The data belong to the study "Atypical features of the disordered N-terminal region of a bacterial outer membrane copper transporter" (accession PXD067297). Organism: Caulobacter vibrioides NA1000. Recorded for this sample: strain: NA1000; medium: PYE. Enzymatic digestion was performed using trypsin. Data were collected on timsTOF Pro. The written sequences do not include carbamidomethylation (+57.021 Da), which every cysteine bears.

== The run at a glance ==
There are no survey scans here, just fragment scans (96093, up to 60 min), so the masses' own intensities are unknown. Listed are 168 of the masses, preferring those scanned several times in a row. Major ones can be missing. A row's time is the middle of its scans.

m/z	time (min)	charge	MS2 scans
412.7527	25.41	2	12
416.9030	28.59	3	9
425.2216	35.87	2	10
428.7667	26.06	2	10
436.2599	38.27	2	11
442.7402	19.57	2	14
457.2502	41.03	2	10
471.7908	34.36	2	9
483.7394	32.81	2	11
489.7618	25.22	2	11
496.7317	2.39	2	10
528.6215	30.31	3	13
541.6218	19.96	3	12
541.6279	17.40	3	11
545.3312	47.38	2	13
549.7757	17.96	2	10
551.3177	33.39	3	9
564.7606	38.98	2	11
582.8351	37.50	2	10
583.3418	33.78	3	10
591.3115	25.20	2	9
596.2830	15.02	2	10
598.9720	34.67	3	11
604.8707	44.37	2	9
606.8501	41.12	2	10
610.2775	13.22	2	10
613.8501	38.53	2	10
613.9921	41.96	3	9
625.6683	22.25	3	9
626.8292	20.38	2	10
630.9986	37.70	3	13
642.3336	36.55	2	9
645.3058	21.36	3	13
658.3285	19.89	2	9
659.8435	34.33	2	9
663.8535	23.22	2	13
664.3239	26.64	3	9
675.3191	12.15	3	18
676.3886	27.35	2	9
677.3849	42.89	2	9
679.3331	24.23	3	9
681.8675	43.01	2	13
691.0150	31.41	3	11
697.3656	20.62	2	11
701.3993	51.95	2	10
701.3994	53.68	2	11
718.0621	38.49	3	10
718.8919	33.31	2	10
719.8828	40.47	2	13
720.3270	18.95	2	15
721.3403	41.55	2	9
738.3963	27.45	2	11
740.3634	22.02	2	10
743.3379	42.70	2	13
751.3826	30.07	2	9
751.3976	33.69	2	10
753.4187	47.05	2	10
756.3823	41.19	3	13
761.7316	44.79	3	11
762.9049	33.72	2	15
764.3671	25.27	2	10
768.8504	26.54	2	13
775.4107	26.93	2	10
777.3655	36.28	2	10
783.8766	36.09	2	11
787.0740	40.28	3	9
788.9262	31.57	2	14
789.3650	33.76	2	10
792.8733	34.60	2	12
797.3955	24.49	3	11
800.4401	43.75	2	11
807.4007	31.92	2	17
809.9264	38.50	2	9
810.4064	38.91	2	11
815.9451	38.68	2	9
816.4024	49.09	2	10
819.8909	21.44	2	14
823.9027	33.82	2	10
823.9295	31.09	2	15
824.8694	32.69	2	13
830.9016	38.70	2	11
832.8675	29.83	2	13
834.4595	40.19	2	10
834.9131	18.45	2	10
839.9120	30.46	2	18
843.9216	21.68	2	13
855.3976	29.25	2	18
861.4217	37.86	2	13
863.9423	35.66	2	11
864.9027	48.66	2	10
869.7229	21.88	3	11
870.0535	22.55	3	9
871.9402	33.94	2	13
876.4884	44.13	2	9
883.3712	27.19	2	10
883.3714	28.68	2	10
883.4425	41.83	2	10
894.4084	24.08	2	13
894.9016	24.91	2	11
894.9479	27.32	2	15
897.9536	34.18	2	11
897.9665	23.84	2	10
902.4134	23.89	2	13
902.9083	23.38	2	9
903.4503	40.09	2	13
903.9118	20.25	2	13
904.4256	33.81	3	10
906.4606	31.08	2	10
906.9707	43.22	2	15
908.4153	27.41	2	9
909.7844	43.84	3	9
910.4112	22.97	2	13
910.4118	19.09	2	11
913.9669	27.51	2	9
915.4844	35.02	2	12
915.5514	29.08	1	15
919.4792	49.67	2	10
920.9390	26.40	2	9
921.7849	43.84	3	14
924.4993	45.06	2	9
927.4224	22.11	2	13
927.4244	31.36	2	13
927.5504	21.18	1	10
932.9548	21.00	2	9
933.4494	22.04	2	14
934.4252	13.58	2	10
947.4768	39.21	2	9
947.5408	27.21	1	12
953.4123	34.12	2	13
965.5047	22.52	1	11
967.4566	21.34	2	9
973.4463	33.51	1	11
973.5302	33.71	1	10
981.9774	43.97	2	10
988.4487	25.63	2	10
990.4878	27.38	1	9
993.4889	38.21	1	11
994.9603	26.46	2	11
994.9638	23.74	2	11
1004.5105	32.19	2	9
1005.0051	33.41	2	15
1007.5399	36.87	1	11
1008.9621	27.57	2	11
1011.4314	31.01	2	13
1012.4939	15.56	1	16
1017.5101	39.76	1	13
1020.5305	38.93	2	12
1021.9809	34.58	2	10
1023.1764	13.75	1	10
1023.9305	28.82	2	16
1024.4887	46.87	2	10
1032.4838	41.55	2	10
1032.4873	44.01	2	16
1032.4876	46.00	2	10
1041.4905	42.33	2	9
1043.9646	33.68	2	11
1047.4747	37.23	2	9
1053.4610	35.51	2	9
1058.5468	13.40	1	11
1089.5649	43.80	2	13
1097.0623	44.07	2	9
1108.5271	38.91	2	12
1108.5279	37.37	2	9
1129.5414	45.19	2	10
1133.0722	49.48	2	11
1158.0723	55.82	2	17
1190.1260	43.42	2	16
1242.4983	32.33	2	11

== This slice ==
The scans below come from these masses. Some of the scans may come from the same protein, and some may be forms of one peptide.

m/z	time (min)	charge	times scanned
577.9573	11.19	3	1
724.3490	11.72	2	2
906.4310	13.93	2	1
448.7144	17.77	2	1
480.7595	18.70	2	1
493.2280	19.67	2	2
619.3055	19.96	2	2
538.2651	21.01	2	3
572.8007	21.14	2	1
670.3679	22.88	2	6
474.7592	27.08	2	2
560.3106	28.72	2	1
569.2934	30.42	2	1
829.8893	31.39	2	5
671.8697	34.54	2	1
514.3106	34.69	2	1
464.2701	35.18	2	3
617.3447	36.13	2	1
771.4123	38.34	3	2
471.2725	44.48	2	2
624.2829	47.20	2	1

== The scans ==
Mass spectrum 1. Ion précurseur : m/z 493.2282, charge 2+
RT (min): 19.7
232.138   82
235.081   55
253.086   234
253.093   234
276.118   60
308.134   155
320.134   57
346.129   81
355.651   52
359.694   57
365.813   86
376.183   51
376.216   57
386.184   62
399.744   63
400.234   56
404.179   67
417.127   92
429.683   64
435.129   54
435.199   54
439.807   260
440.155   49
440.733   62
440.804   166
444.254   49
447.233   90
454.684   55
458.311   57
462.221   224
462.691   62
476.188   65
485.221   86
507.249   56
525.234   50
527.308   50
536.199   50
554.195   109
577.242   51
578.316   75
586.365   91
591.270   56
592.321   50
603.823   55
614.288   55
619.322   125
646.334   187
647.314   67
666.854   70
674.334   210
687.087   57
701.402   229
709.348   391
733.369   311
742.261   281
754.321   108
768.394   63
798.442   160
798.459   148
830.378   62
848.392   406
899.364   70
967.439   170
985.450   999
Call: no peptide assigned

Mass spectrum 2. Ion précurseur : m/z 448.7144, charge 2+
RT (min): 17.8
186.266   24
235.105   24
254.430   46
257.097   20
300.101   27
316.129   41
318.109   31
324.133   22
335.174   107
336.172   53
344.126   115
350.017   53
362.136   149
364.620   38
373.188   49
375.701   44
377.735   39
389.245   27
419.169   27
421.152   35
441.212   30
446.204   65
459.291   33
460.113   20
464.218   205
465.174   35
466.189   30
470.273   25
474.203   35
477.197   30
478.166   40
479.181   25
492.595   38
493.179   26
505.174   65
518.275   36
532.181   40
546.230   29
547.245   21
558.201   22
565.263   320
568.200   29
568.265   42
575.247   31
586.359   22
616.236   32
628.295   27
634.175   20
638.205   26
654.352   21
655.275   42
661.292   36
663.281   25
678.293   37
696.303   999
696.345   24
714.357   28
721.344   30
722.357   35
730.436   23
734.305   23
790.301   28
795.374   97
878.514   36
Call: TVMTEMGK (very high)
Protein: Cell division protein FtsZ (ftsZ, B8H080)
Fragment matches: int EMG-H2O 300.10; int EMG 318.11; y3 335.17; int MTE-H2O 344.13; int MTE 362.14; y4-H2O 446.20; y4 464.22; int MTEM 493.18; y5 565.26; y6-H2O 678.29; y6 696.30; y7 795.37

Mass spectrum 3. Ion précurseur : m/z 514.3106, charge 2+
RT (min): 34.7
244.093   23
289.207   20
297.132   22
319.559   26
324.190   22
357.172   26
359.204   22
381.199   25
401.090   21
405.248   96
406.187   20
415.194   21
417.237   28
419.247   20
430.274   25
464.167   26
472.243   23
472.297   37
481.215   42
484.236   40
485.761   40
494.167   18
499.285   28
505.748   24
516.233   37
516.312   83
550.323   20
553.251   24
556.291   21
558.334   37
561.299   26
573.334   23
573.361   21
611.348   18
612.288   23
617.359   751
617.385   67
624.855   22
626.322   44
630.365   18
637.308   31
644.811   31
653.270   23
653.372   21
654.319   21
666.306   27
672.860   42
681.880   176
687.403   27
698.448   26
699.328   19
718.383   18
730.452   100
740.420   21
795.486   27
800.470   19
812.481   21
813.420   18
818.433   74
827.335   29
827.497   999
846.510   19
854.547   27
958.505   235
Call: TVPITVEIR (very high)
Protein: DUF4139 domain-containing protein (CCNA_01089, A0A0H3C7A5)
Fragment matches: y7-H2O^2 405.25; y4-NH3 499.29; y4 516.31; y5 617.36; y6 730.45; b7 740.42; y7 827.50

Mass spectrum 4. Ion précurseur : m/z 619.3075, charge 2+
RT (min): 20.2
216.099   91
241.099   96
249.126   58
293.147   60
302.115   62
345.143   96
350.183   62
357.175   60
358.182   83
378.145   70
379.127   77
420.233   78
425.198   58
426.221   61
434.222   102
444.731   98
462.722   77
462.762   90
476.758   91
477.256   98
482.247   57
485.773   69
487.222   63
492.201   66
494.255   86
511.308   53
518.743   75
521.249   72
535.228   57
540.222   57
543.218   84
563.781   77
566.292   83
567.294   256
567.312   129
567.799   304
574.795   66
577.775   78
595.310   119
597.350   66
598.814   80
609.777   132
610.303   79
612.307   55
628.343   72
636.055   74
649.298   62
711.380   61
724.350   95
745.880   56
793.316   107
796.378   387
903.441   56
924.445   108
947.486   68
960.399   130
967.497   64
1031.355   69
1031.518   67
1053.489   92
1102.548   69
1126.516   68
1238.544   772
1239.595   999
Call: LAEQSNLGDYK (high)
Protein: DUF4139 domain-containing protein (CCNA_01089, A0A0H3C7A5)
Fragment matches: y2-NH3 293.15; y3 425.20; y8^2 462.72; y5 595.31; p-H2O^2 610.30; y7 796.38; y8 924.45; y9 1053.49

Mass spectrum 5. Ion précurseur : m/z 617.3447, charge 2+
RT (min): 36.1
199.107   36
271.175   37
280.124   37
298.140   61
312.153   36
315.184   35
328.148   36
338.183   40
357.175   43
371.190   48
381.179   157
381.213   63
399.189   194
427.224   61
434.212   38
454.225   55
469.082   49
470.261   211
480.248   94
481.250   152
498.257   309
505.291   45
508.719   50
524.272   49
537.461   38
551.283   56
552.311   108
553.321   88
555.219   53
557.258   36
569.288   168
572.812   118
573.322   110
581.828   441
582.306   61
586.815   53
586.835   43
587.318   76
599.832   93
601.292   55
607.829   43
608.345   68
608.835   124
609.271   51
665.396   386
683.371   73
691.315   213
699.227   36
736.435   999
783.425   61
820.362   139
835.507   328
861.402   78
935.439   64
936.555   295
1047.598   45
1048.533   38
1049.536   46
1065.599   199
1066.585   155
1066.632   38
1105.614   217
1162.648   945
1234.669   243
Call: APETVAITLYR (very high)
Protein: DUF4139 domain-containing protein (CCNA_01089, A0A0H3C7A5)
Fragment matches: b3 298.14; int PET 328.15; y2 338.18; a4 371.19; b4-H2O 381.18; b4 399.19; a5 470.26; b5-H2O 480.25; b5 498.26; b6-H2O 551.28; y4 552.31; b6 569.29; y10-NH3^2 573.32; y10^2 581.83; p-H2O^2 608.35; p-NH3^2 608.84; y5 665.40; y6 736.44; b8 783.43; y7 835.51; y8 936.56; y9 1065.60; y10 1162.65

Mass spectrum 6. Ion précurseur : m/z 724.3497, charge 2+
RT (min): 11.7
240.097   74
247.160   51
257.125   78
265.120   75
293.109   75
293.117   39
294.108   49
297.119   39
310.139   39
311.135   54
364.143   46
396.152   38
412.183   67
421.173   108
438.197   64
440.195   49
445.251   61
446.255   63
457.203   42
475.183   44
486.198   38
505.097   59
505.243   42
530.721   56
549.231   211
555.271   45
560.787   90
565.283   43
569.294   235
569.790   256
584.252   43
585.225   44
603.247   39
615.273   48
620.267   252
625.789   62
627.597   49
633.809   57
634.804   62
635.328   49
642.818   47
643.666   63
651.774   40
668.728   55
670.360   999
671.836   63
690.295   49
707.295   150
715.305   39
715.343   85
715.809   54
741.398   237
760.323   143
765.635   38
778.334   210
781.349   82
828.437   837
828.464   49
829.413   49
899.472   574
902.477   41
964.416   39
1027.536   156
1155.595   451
Call: YEQQASAPQAQAR (very high)
Protein: Cell division protein FtsZ (ftsZ, B8H080)
Fragment matches: int QQ 257.13; a2 265.12; b2 293.12; b3 421.17; y4 445.25; int EQQA 457.20; b4 549.23; y11-H2O^2 569.29; y11-NH3^2 569.79; b5-NH3 603.25; b5 620.27; y12-H2O^2 633.81; y12^2 642.82; y6 670.36; b6 707.30; p-H2O^2 715.34; y7 741.40; b7-H2O 760.32; b7 778.33; y8 828.44; y9 899.47; y10 1027.54; y11 1155.60

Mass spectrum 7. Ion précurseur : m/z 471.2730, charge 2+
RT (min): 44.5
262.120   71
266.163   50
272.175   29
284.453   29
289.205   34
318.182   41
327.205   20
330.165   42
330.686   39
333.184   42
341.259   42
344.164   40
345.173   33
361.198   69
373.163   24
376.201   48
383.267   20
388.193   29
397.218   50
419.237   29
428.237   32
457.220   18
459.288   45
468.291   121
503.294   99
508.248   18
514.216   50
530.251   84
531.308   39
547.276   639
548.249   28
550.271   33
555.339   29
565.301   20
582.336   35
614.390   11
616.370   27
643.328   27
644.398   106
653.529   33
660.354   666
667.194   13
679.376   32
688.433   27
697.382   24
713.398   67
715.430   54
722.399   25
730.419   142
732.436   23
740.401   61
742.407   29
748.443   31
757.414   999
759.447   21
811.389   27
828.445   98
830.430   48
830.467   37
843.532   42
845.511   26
Call: LAPLWWR (very high)
Protein: ABC-type polysaccharide/polyol phosphate export system, permease component (CCNA_00671, A0A0H3C603)
Fragment matches: y4^2 330.69; int WW-CO 345.17; y2 361.20; int WW 373.16; y3-NH3 530.25; y3 547.28; y4-NH3 643.33; y4 660.35; y5-NH3 740.40; y5 757.41; y6 828.45

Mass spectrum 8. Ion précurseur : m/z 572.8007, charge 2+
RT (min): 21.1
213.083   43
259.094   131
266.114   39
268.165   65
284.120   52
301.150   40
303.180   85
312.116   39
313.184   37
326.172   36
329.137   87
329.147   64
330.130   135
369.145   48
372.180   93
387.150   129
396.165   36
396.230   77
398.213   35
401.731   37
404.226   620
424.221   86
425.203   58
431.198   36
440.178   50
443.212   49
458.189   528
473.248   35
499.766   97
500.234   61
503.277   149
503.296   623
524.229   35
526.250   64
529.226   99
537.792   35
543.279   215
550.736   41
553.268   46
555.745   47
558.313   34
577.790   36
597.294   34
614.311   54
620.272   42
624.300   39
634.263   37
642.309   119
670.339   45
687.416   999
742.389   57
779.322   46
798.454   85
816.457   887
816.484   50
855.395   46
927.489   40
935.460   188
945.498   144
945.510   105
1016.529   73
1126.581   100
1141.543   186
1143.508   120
Call: AGAEEIAVTGAR (very high)
Protein: DUF4139 domain-containing protein (CCNA_01089, A0A0H3C7A5)
Fragment matches: int EE 259.09; a4 301.15; y3 303.18; b4 329.15; int AEE 330.13; int EEI 372.18; int GAEE 387.15; y4 404.23; b5-H2O 440.18; int AEEI 443.21; b5 458.19; y9^2 473.25; y10-H2O^2 499.77; y5 503.30; b6-H2O 553.27; a7 614.31; b7-H2O 624.30; b7 642.31; y7 687.42; y8-H2O 798.45; y8 816.46; y9-H2O 927.49; y9 945.50; y10 1016.53

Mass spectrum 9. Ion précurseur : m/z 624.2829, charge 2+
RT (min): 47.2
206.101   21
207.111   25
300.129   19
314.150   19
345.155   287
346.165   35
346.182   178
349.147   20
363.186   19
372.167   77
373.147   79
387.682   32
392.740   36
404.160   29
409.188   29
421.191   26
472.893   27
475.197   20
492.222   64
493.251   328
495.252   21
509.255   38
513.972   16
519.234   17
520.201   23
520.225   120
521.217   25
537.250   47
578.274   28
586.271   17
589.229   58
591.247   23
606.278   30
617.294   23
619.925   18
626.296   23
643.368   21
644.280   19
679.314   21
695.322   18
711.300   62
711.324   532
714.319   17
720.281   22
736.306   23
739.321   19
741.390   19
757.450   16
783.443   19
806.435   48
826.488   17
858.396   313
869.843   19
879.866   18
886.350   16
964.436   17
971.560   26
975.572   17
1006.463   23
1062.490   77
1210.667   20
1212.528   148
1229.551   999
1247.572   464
Call: QGGFFSMFGGGR (high)
Protein: Cell division protein FtsZ (ftsZ, B8H080)
Fragment matches: y4 346.18; b4-H2O 372.17; b4-NH3 373.15; int GGFF 409.19; y8-NH3^2 421.19; y5 493.25; a5 509.26; b5-H2O 519.23; b5-NH3 520.23; b5 537.25; b6-H2O 606.28; y7 711.32; y8 858.40; y10 1062.49; p 1247.57

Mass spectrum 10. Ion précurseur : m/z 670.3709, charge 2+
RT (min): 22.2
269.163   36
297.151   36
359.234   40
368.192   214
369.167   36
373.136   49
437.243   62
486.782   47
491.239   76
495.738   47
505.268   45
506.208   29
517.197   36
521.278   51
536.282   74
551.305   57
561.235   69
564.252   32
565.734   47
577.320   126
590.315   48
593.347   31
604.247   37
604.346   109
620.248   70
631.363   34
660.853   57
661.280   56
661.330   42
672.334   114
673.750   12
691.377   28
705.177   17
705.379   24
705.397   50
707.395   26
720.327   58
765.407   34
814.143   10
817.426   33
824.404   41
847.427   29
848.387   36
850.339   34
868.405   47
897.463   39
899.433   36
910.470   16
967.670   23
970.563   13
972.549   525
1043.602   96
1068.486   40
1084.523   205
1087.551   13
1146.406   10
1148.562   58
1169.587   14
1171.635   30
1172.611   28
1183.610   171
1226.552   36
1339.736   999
Call: unknown

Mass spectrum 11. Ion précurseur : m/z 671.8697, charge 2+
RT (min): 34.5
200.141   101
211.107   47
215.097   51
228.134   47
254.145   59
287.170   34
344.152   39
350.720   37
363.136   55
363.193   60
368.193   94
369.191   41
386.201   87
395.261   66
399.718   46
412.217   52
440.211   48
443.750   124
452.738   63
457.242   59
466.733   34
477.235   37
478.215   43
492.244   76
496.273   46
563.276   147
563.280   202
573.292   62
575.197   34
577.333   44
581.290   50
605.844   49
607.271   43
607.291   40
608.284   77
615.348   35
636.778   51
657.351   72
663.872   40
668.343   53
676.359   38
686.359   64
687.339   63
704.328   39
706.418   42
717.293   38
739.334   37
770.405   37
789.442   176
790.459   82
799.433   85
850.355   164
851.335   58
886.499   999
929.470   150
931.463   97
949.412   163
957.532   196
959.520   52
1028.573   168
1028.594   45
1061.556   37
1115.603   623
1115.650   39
Call: NISAAPLIAETSR (very high)
Protein: Cell division protein FtsZ (ftsZ, B8H080)
Fragment matches: a2 200.14; b2-NH3 211.11; b2 228.13; a3 287.17; y3 363.19; b4-H2O 368.19; b4 386.20; b5-NH3 440.21; y8^2 443.75; b5 457.24; y4 492.24; y5 563.28; y12-H2O^2 605.84; y6 676.36; y7 789.44; y8 886.50; y9 957.53; y10 1028.57; y11 1115.60

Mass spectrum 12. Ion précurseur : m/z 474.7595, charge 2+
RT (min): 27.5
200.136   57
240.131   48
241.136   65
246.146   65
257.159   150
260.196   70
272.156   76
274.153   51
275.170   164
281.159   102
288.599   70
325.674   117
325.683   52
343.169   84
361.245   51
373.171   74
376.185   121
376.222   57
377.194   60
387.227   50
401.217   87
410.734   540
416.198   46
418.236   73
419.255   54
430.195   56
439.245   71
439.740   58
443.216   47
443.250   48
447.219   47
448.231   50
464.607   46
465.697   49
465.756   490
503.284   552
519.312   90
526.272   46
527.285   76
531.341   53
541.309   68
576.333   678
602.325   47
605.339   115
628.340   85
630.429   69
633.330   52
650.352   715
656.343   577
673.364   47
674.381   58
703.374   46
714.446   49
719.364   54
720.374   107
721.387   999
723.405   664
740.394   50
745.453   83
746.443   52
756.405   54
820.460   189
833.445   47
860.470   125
Call: QVAFLDQK (very high)
Protein: DUF4139 domain-containing protein (CCNA_01089, A0A0H3C7A5)
Fragment matches: a2 200.14; y2-H2O 257.16; y2 275.17; b3-H2O 281.16; y5^2 325.68; y3-NH3 373.17; y7^2 410.73; p-H2O^2 465.76; y4 503.28; b5-H2O 541.31; y5-NH3 633.33; y5 650.35; b6-H2O 656.34; y6-H2O 703.37; y6 721.39; y7 820.46

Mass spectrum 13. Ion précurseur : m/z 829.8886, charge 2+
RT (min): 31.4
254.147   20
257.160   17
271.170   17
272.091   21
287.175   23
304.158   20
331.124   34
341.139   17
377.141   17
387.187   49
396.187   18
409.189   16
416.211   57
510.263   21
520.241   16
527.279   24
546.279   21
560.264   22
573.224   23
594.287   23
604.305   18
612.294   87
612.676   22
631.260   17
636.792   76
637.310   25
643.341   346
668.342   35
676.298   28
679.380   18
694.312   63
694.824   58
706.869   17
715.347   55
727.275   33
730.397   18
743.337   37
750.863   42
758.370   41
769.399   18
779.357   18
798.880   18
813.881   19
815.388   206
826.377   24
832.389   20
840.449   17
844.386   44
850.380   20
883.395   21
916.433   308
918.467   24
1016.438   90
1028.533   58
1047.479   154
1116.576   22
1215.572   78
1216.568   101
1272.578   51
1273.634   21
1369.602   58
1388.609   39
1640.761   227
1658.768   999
Call: TGIDGPAMTGDPELER (very high)
Protein: Glutathione S-transferase (CCNA_00126, A0A0H3C2U3)
Fragment matches: b3-H2O 254.15; y2 304.16; b4 387.19; y4 546.28; b7-H2O 594.29; b7 612.29; y12^2 636.79; y5 643.34; y13^2 694.31; a8 715.35; b8 743.34; y14^2 750.86; y6 758.37; y15^2 779.36; y7 815.39; b9-H2O 826.38; b9 844.39; b10-H2O 883.40; y8 916.43; b11 1016.44; y9 1047.48; y11 1215.57; y11 M+1 1216.57; y12 1272.58; y13-H2O 1369.60; p 1658.77

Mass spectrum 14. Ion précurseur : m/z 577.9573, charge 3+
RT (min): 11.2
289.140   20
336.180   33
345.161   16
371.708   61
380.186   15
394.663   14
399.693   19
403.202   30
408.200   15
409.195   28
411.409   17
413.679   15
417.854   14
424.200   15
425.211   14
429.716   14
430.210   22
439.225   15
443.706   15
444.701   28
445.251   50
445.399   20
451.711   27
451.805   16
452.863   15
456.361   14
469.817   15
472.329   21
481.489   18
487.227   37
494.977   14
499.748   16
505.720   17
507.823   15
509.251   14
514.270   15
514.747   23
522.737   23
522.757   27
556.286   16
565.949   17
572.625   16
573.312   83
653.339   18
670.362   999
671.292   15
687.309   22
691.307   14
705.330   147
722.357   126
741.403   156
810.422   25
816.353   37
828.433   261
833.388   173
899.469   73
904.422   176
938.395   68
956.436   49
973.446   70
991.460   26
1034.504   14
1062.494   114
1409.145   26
Relative to scan 6, this peptide measures about 284.17 Da heavier. Shared peaks include that scan's y4, y6, y7, y8 and y9. Shifted by that mass: that scan's b3 to 705.33 (b5 here), b4 to 833.39 (b6 here), b5 to 904.42 (b7 here), b6 to 991.46 (b8 here), b7 to 1062.49 (b9 here).
Call: QRYEQQASAPQAQAR (very high)
Protein: Cell division protein FtsZ (ftsZ, B8H080)
Fragment matches: b4^2 289.14; b6-H2O^2 408.20; int PQAQ 425.21; b7-H2O^2 443.71; y4 445.25; b8-H2O^2 487.23; y10^2 514.27; b9-H2O^2 522.74; y5-NH3 556.29; y5 573.31; y6-NH3 653.34; y6 670.36; b5 705.33; y7 741.40; y8-H2O 810.42; b6-NH3 816.35; y8 828.43; b6 833.39; y9 899.47; b7 904.42; b8-H2O 973.45; b8 991.46; a9 1034.50; b9 1062.49

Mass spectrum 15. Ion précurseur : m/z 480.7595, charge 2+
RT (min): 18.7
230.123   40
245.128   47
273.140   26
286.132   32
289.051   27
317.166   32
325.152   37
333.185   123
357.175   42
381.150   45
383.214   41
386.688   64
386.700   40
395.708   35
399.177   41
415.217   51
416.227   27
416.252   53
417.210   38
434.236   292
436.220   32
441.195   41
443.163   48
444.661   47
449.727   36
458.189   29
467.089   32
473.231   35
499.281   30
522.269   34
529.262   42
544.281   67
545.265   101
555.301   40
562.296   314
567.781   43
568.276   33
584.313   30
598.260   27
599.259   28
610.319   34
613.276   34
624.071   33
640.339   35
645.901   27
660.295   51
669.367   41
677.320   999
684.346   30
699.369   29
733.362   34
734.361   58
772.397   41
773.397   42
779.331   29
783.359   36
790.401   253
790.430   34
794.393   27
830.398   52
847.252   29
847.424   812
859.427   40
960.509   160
Call: LGLDQTASR (very high)
Protein: ABC-type polysaccharide/polyol phosphate export system, permease component (CCNA_00671, A0A0H3C603)
Fragment matches: y2-NH3 245.13; y5-NH3^2 273.14; y3 333.19; int LDQ 357.18; y7-H2O^2 386.70; y7^2 395.71; y8-H2O^2 415.22; y4-H2O 416.23; y4-NH3 417.21; y4 434.24; y5-H2O 544.28; y5-NH3 545.27; y5 562.30; b6-H2O 610.32; y6-NH3 660.30; y6 677.32; b7 699.37; y7-H2O 772.40; y7 790.40; y8-NH3 830.40; y8 847.42; p 960.51

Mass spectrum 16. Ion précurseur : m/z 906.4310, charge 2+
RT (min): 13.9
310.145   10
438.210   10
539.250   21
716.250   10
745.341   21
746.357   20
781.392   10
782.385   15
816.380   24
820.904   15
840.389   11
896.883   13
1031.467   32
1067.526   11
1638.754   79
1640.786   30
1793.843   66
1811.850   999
Call: TAHQTIESQAPADTADR (high)
Protein: Acetolactate synthase (CCNA_02185, A0A0H3CA17)
Fragment matches: b3 310.15; b4 438.21; b5 539.25; y7 745.34; b7 781.39; y8 816.38; y10 1031.47; b10 1067.53; p 1811.85

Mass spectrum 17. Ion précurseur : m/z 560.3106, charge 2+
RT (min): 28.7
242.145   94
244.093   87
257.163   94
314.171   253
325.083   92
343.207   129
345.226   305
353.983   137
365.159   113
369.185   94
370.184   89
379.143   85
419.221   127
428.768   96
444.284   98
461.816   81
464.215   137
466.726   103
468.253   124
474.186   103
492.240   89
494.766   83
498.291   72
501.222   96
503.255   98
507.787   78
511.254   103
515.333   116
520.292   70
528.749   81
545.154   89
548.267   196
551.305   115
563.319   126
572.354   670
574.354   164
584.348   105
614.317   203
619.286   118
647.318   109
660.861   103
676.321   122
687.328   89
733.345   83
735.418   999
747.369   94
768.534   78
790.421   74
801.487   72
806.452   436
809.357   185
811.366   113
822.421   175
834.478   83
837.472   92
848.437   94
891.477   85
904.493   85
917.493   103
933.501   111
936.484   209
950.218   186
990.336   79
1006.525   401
Call: LAEAYGAVGIR (very high)
Protein: Acetolactate synthase (CCNA_02185, A0A0H3CA17)
Fragment matches: b3 314.17; y3 345.23; y9^2 468.25; y10-H2O^2 494.77; y5 515.33; b5 548.27; p-H2O^2 551.31; y6 572.35; b7 676.32; y7 735.42; y8 806.45; y9-H2O 917.49; y10 1006.53

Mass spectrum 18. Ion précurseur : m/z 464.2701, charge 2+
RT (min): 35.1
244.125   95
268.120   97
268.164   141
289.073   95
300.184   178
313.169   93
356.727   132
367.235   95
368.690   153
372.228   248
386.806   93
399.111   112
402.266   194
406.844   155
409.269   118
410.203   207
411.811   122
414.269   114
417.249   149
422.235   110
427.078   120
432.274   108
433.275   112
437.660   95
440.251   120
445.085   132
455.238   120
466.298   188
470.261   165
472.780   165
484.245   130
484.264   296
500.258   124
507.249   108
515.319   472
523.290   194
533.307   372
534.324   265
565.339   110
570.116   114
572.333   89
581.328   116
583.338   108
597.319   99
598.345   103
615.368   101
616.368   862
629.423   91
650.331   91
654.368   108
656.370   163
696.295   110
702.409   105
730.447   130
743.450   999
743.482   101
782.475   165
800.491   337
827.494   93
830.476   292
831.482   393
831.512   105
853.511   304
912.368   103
Call: PSPLMAALK (very high)
Protein: ABC-type polysaccharide/polyol phosphate export system, permease component (CCNA_00671, A0A0H3C603)
Fragment matches: y7^2 372.23; y4 402.27; y5 533.31; b7-H2O 650.33; y7 743.45; y8 830.48

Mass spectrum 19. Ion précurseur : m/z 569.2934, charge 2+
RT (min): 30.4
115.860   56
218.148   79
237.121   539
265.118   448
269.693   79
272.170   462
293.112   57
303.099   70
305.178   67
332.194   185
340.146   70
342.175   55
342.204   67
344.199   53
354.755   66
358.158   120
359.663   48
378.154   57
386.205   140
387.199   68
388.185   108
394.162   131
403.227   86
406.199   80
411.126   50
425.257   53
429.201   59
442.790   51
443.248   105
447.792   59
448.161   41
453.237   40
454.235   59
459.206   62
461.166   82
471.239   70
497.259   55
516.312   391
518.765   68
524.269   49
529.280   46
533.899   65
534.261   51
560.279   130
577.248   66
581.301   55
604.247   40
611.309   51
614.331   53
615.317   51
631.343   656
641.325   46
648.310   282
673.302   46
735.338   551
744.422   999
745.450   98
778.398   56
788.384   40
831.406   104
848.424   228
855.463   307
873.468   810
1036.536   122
Call: TYELDLANAK (very high)
Protein: DUF4139 domain-containing protein (CCNA_01089, A0A0H3C7A5)
Fragment matches: y2 218.15; a2 237.12; b2 265.12; int YE 293.11; y3 332.19; int LDL 342.20; int ELD 358.16; y4-NH3 386.21; int YEL-H2O 388.19; b3 394.16; y4 403.23; int YEL 406.20; y5 516.31; y9^2 518.77; p-H2O^2 560.28; y6 631.34; y7 744.42; b7-H2O 788.38; y8-H2O 855.46; y8 873.47; y9 1036.54

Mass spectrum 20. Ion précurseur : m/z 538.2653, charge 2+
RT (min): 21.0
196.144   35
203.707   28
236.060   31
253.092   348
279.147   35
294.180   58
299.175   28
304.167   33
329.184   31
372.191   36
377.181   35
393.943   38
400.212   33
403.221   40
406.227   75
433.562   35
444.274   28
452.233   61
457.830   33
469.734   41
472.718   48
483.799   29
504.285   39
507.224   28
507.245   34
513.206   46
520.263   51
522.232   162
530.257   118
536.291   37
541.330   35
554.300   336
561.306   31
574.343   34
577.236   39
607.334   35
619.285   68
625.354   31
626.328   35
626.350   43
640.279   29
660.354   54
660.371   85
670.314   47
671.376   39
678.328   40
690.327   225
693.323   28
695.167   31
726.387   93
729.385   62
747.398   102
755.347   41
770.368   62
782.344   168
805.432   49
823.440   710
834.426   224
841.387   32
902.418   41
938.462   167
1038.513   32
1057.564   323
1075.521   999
Call: HDPTAPYFK (very high)
Protein: DUF4139 domain-containing protein (CCNA_01089, A0A0H3C7A5)
Fragment matches: b2 253.09; y2 294.18; y7-H2O^2 403.22; y8^2 469.73; b5 522.23; int PTAPY 530.26; y4-H2O 536.29; y4 554.30; b6 619.29; y6 726.39; b7 782.34; y7-H2O 805.43; y7 823.44; y8 938.46; p 1075.52

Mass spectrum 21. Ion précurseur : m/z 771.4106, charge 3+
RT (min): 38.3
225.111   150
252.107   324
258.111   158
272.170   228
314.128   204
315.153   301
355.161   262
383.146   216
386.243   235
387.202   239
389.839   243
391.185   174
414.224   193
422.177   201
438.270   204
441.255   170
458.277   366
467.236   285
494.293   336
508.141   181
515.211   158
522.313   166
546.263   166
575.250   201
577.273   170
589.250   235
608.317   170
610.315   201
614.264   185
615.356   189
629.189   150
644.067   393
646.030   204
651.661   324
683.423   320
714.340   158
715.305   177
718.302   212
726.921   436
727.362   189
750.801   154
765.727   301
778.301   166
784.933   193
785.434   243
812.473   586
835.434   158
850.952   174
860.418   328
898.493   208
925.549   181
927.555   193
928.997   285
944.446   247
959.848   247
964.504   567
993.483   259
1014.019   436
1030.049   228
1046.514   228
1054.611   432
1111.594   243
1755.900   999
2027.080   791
Call: VSVVATGMDGASIAQIEPKPVSR (high)
Protein: Cell division protein FtsZ (ftsZ, B8H080)
Fragment matches: b5-H2O 438.27; y4-NH3 441.26; y4 458.28; y6 683.42; y14^2 726.92; p-NH3^3 765.73; y7 812.47; b9 860.42; y8 925.55; y18^2 929.00; y19^2 964.50; y20^2 1014.02; y17 1755.90; y20 2027.08

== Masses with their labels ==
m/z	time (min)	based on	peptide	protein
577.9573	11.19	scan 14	QRYEQQASAPQAQAR	ftsZ
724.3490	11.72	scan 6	YEQQASAPQAQAR	ftsZ
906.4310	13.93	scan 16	TAHQTIESQAPADTADR	Acetolactate synthase (A0A0H3CA17)
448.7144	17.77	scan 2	TVMTEMGK	ftsZ
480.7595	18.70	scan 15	LGLDQTASR	ABC-type polysaccharide/polyol phosphate export system, permease component (A0A0H3C603)
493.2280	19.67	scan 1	unknown	-
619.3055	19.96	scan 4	LAEQSNLGDYK	DUF4139 domain-containing protein (A0A0H3C7A5)
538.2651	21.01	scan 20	HDPTAPYFK	DUF4139 domain-containing protein (A0A0H3C7A5)
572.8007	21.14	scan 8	AGAEEIAVTGAR	DUF4139 domain-containing protein (A0A0H3C7A5)
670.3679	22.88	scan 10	unknown	-
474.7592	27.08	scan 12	QVAFLDQK	DUF4139 domain-containing protein (A0A0H3C7A5)
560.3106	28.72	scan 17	LAEAYGAVGIR	Acetolactate synthase (A0A0H3CA17)
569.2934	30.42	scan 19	TYELDLANAK	DUF4139 domain-containing protein (A0A0H3C7A5)
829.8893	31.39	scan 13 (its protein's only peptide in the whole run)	TGIDGPAMTGDPELER	Glutathione S-transferase (A0A0H3C2U3) (rests on one peptide)
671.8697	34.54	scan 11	NISAAPLIAETSR	ftsZ
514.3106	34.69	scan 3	TVPITVEIR	DUF4139 domain-containing protein (A0A0H3C7A5)
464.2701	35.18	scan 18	PSPLMAALK	ABC-type polysaccharide/polyol phosphate export system, permease component (A0A0H3C603)
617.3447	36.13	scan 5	APETVAITLYR	DUF4139 domain-containing protein (A0A0H3C7A5)
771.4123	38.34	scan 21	VSVVATGMDGASIAQIEPKPVSR	ftsZ
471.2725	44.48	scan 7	LAPLWWR	ABC-type polysaccharide/polyol phosphate export system, permease component (A0A0H3C603)
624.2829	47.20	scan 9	QGGFFSMFGGGR	ftsZ

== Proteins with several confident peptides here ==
- Scans 2, 6, 9, 11, 14 and 21: 6 peptides of Cell division protein FtsZ (ftsZ, B8H080). These scans cover residues 219-226, 312-347 and 448-474 of its 508 residues.
- Scans 3, 4, 5, 8, 12, 19 and 20: 7 peptides of DUF4139 domain-containing protein (CCNA_01089, A0A0H3C7A5). These scans cover residues 63-73, 343-354, 357-367, 384-391 and 499-526 of its 563 residues.
- Scans 7, 15 and 18: 3 peptides of ABC-type polysaccharide/polyol phosphate export system, permease component (CCNA_00671, A0A0H3C603). These scans cover residues 2-10 and 18-33 of its 263 residues.
- Scans 16 and 17: 2 peptides of Acetolactate synthase (CCNA_02185, A0A0H3CA17). These scans cover residues 2-18 and 525-535 of its 601 residues.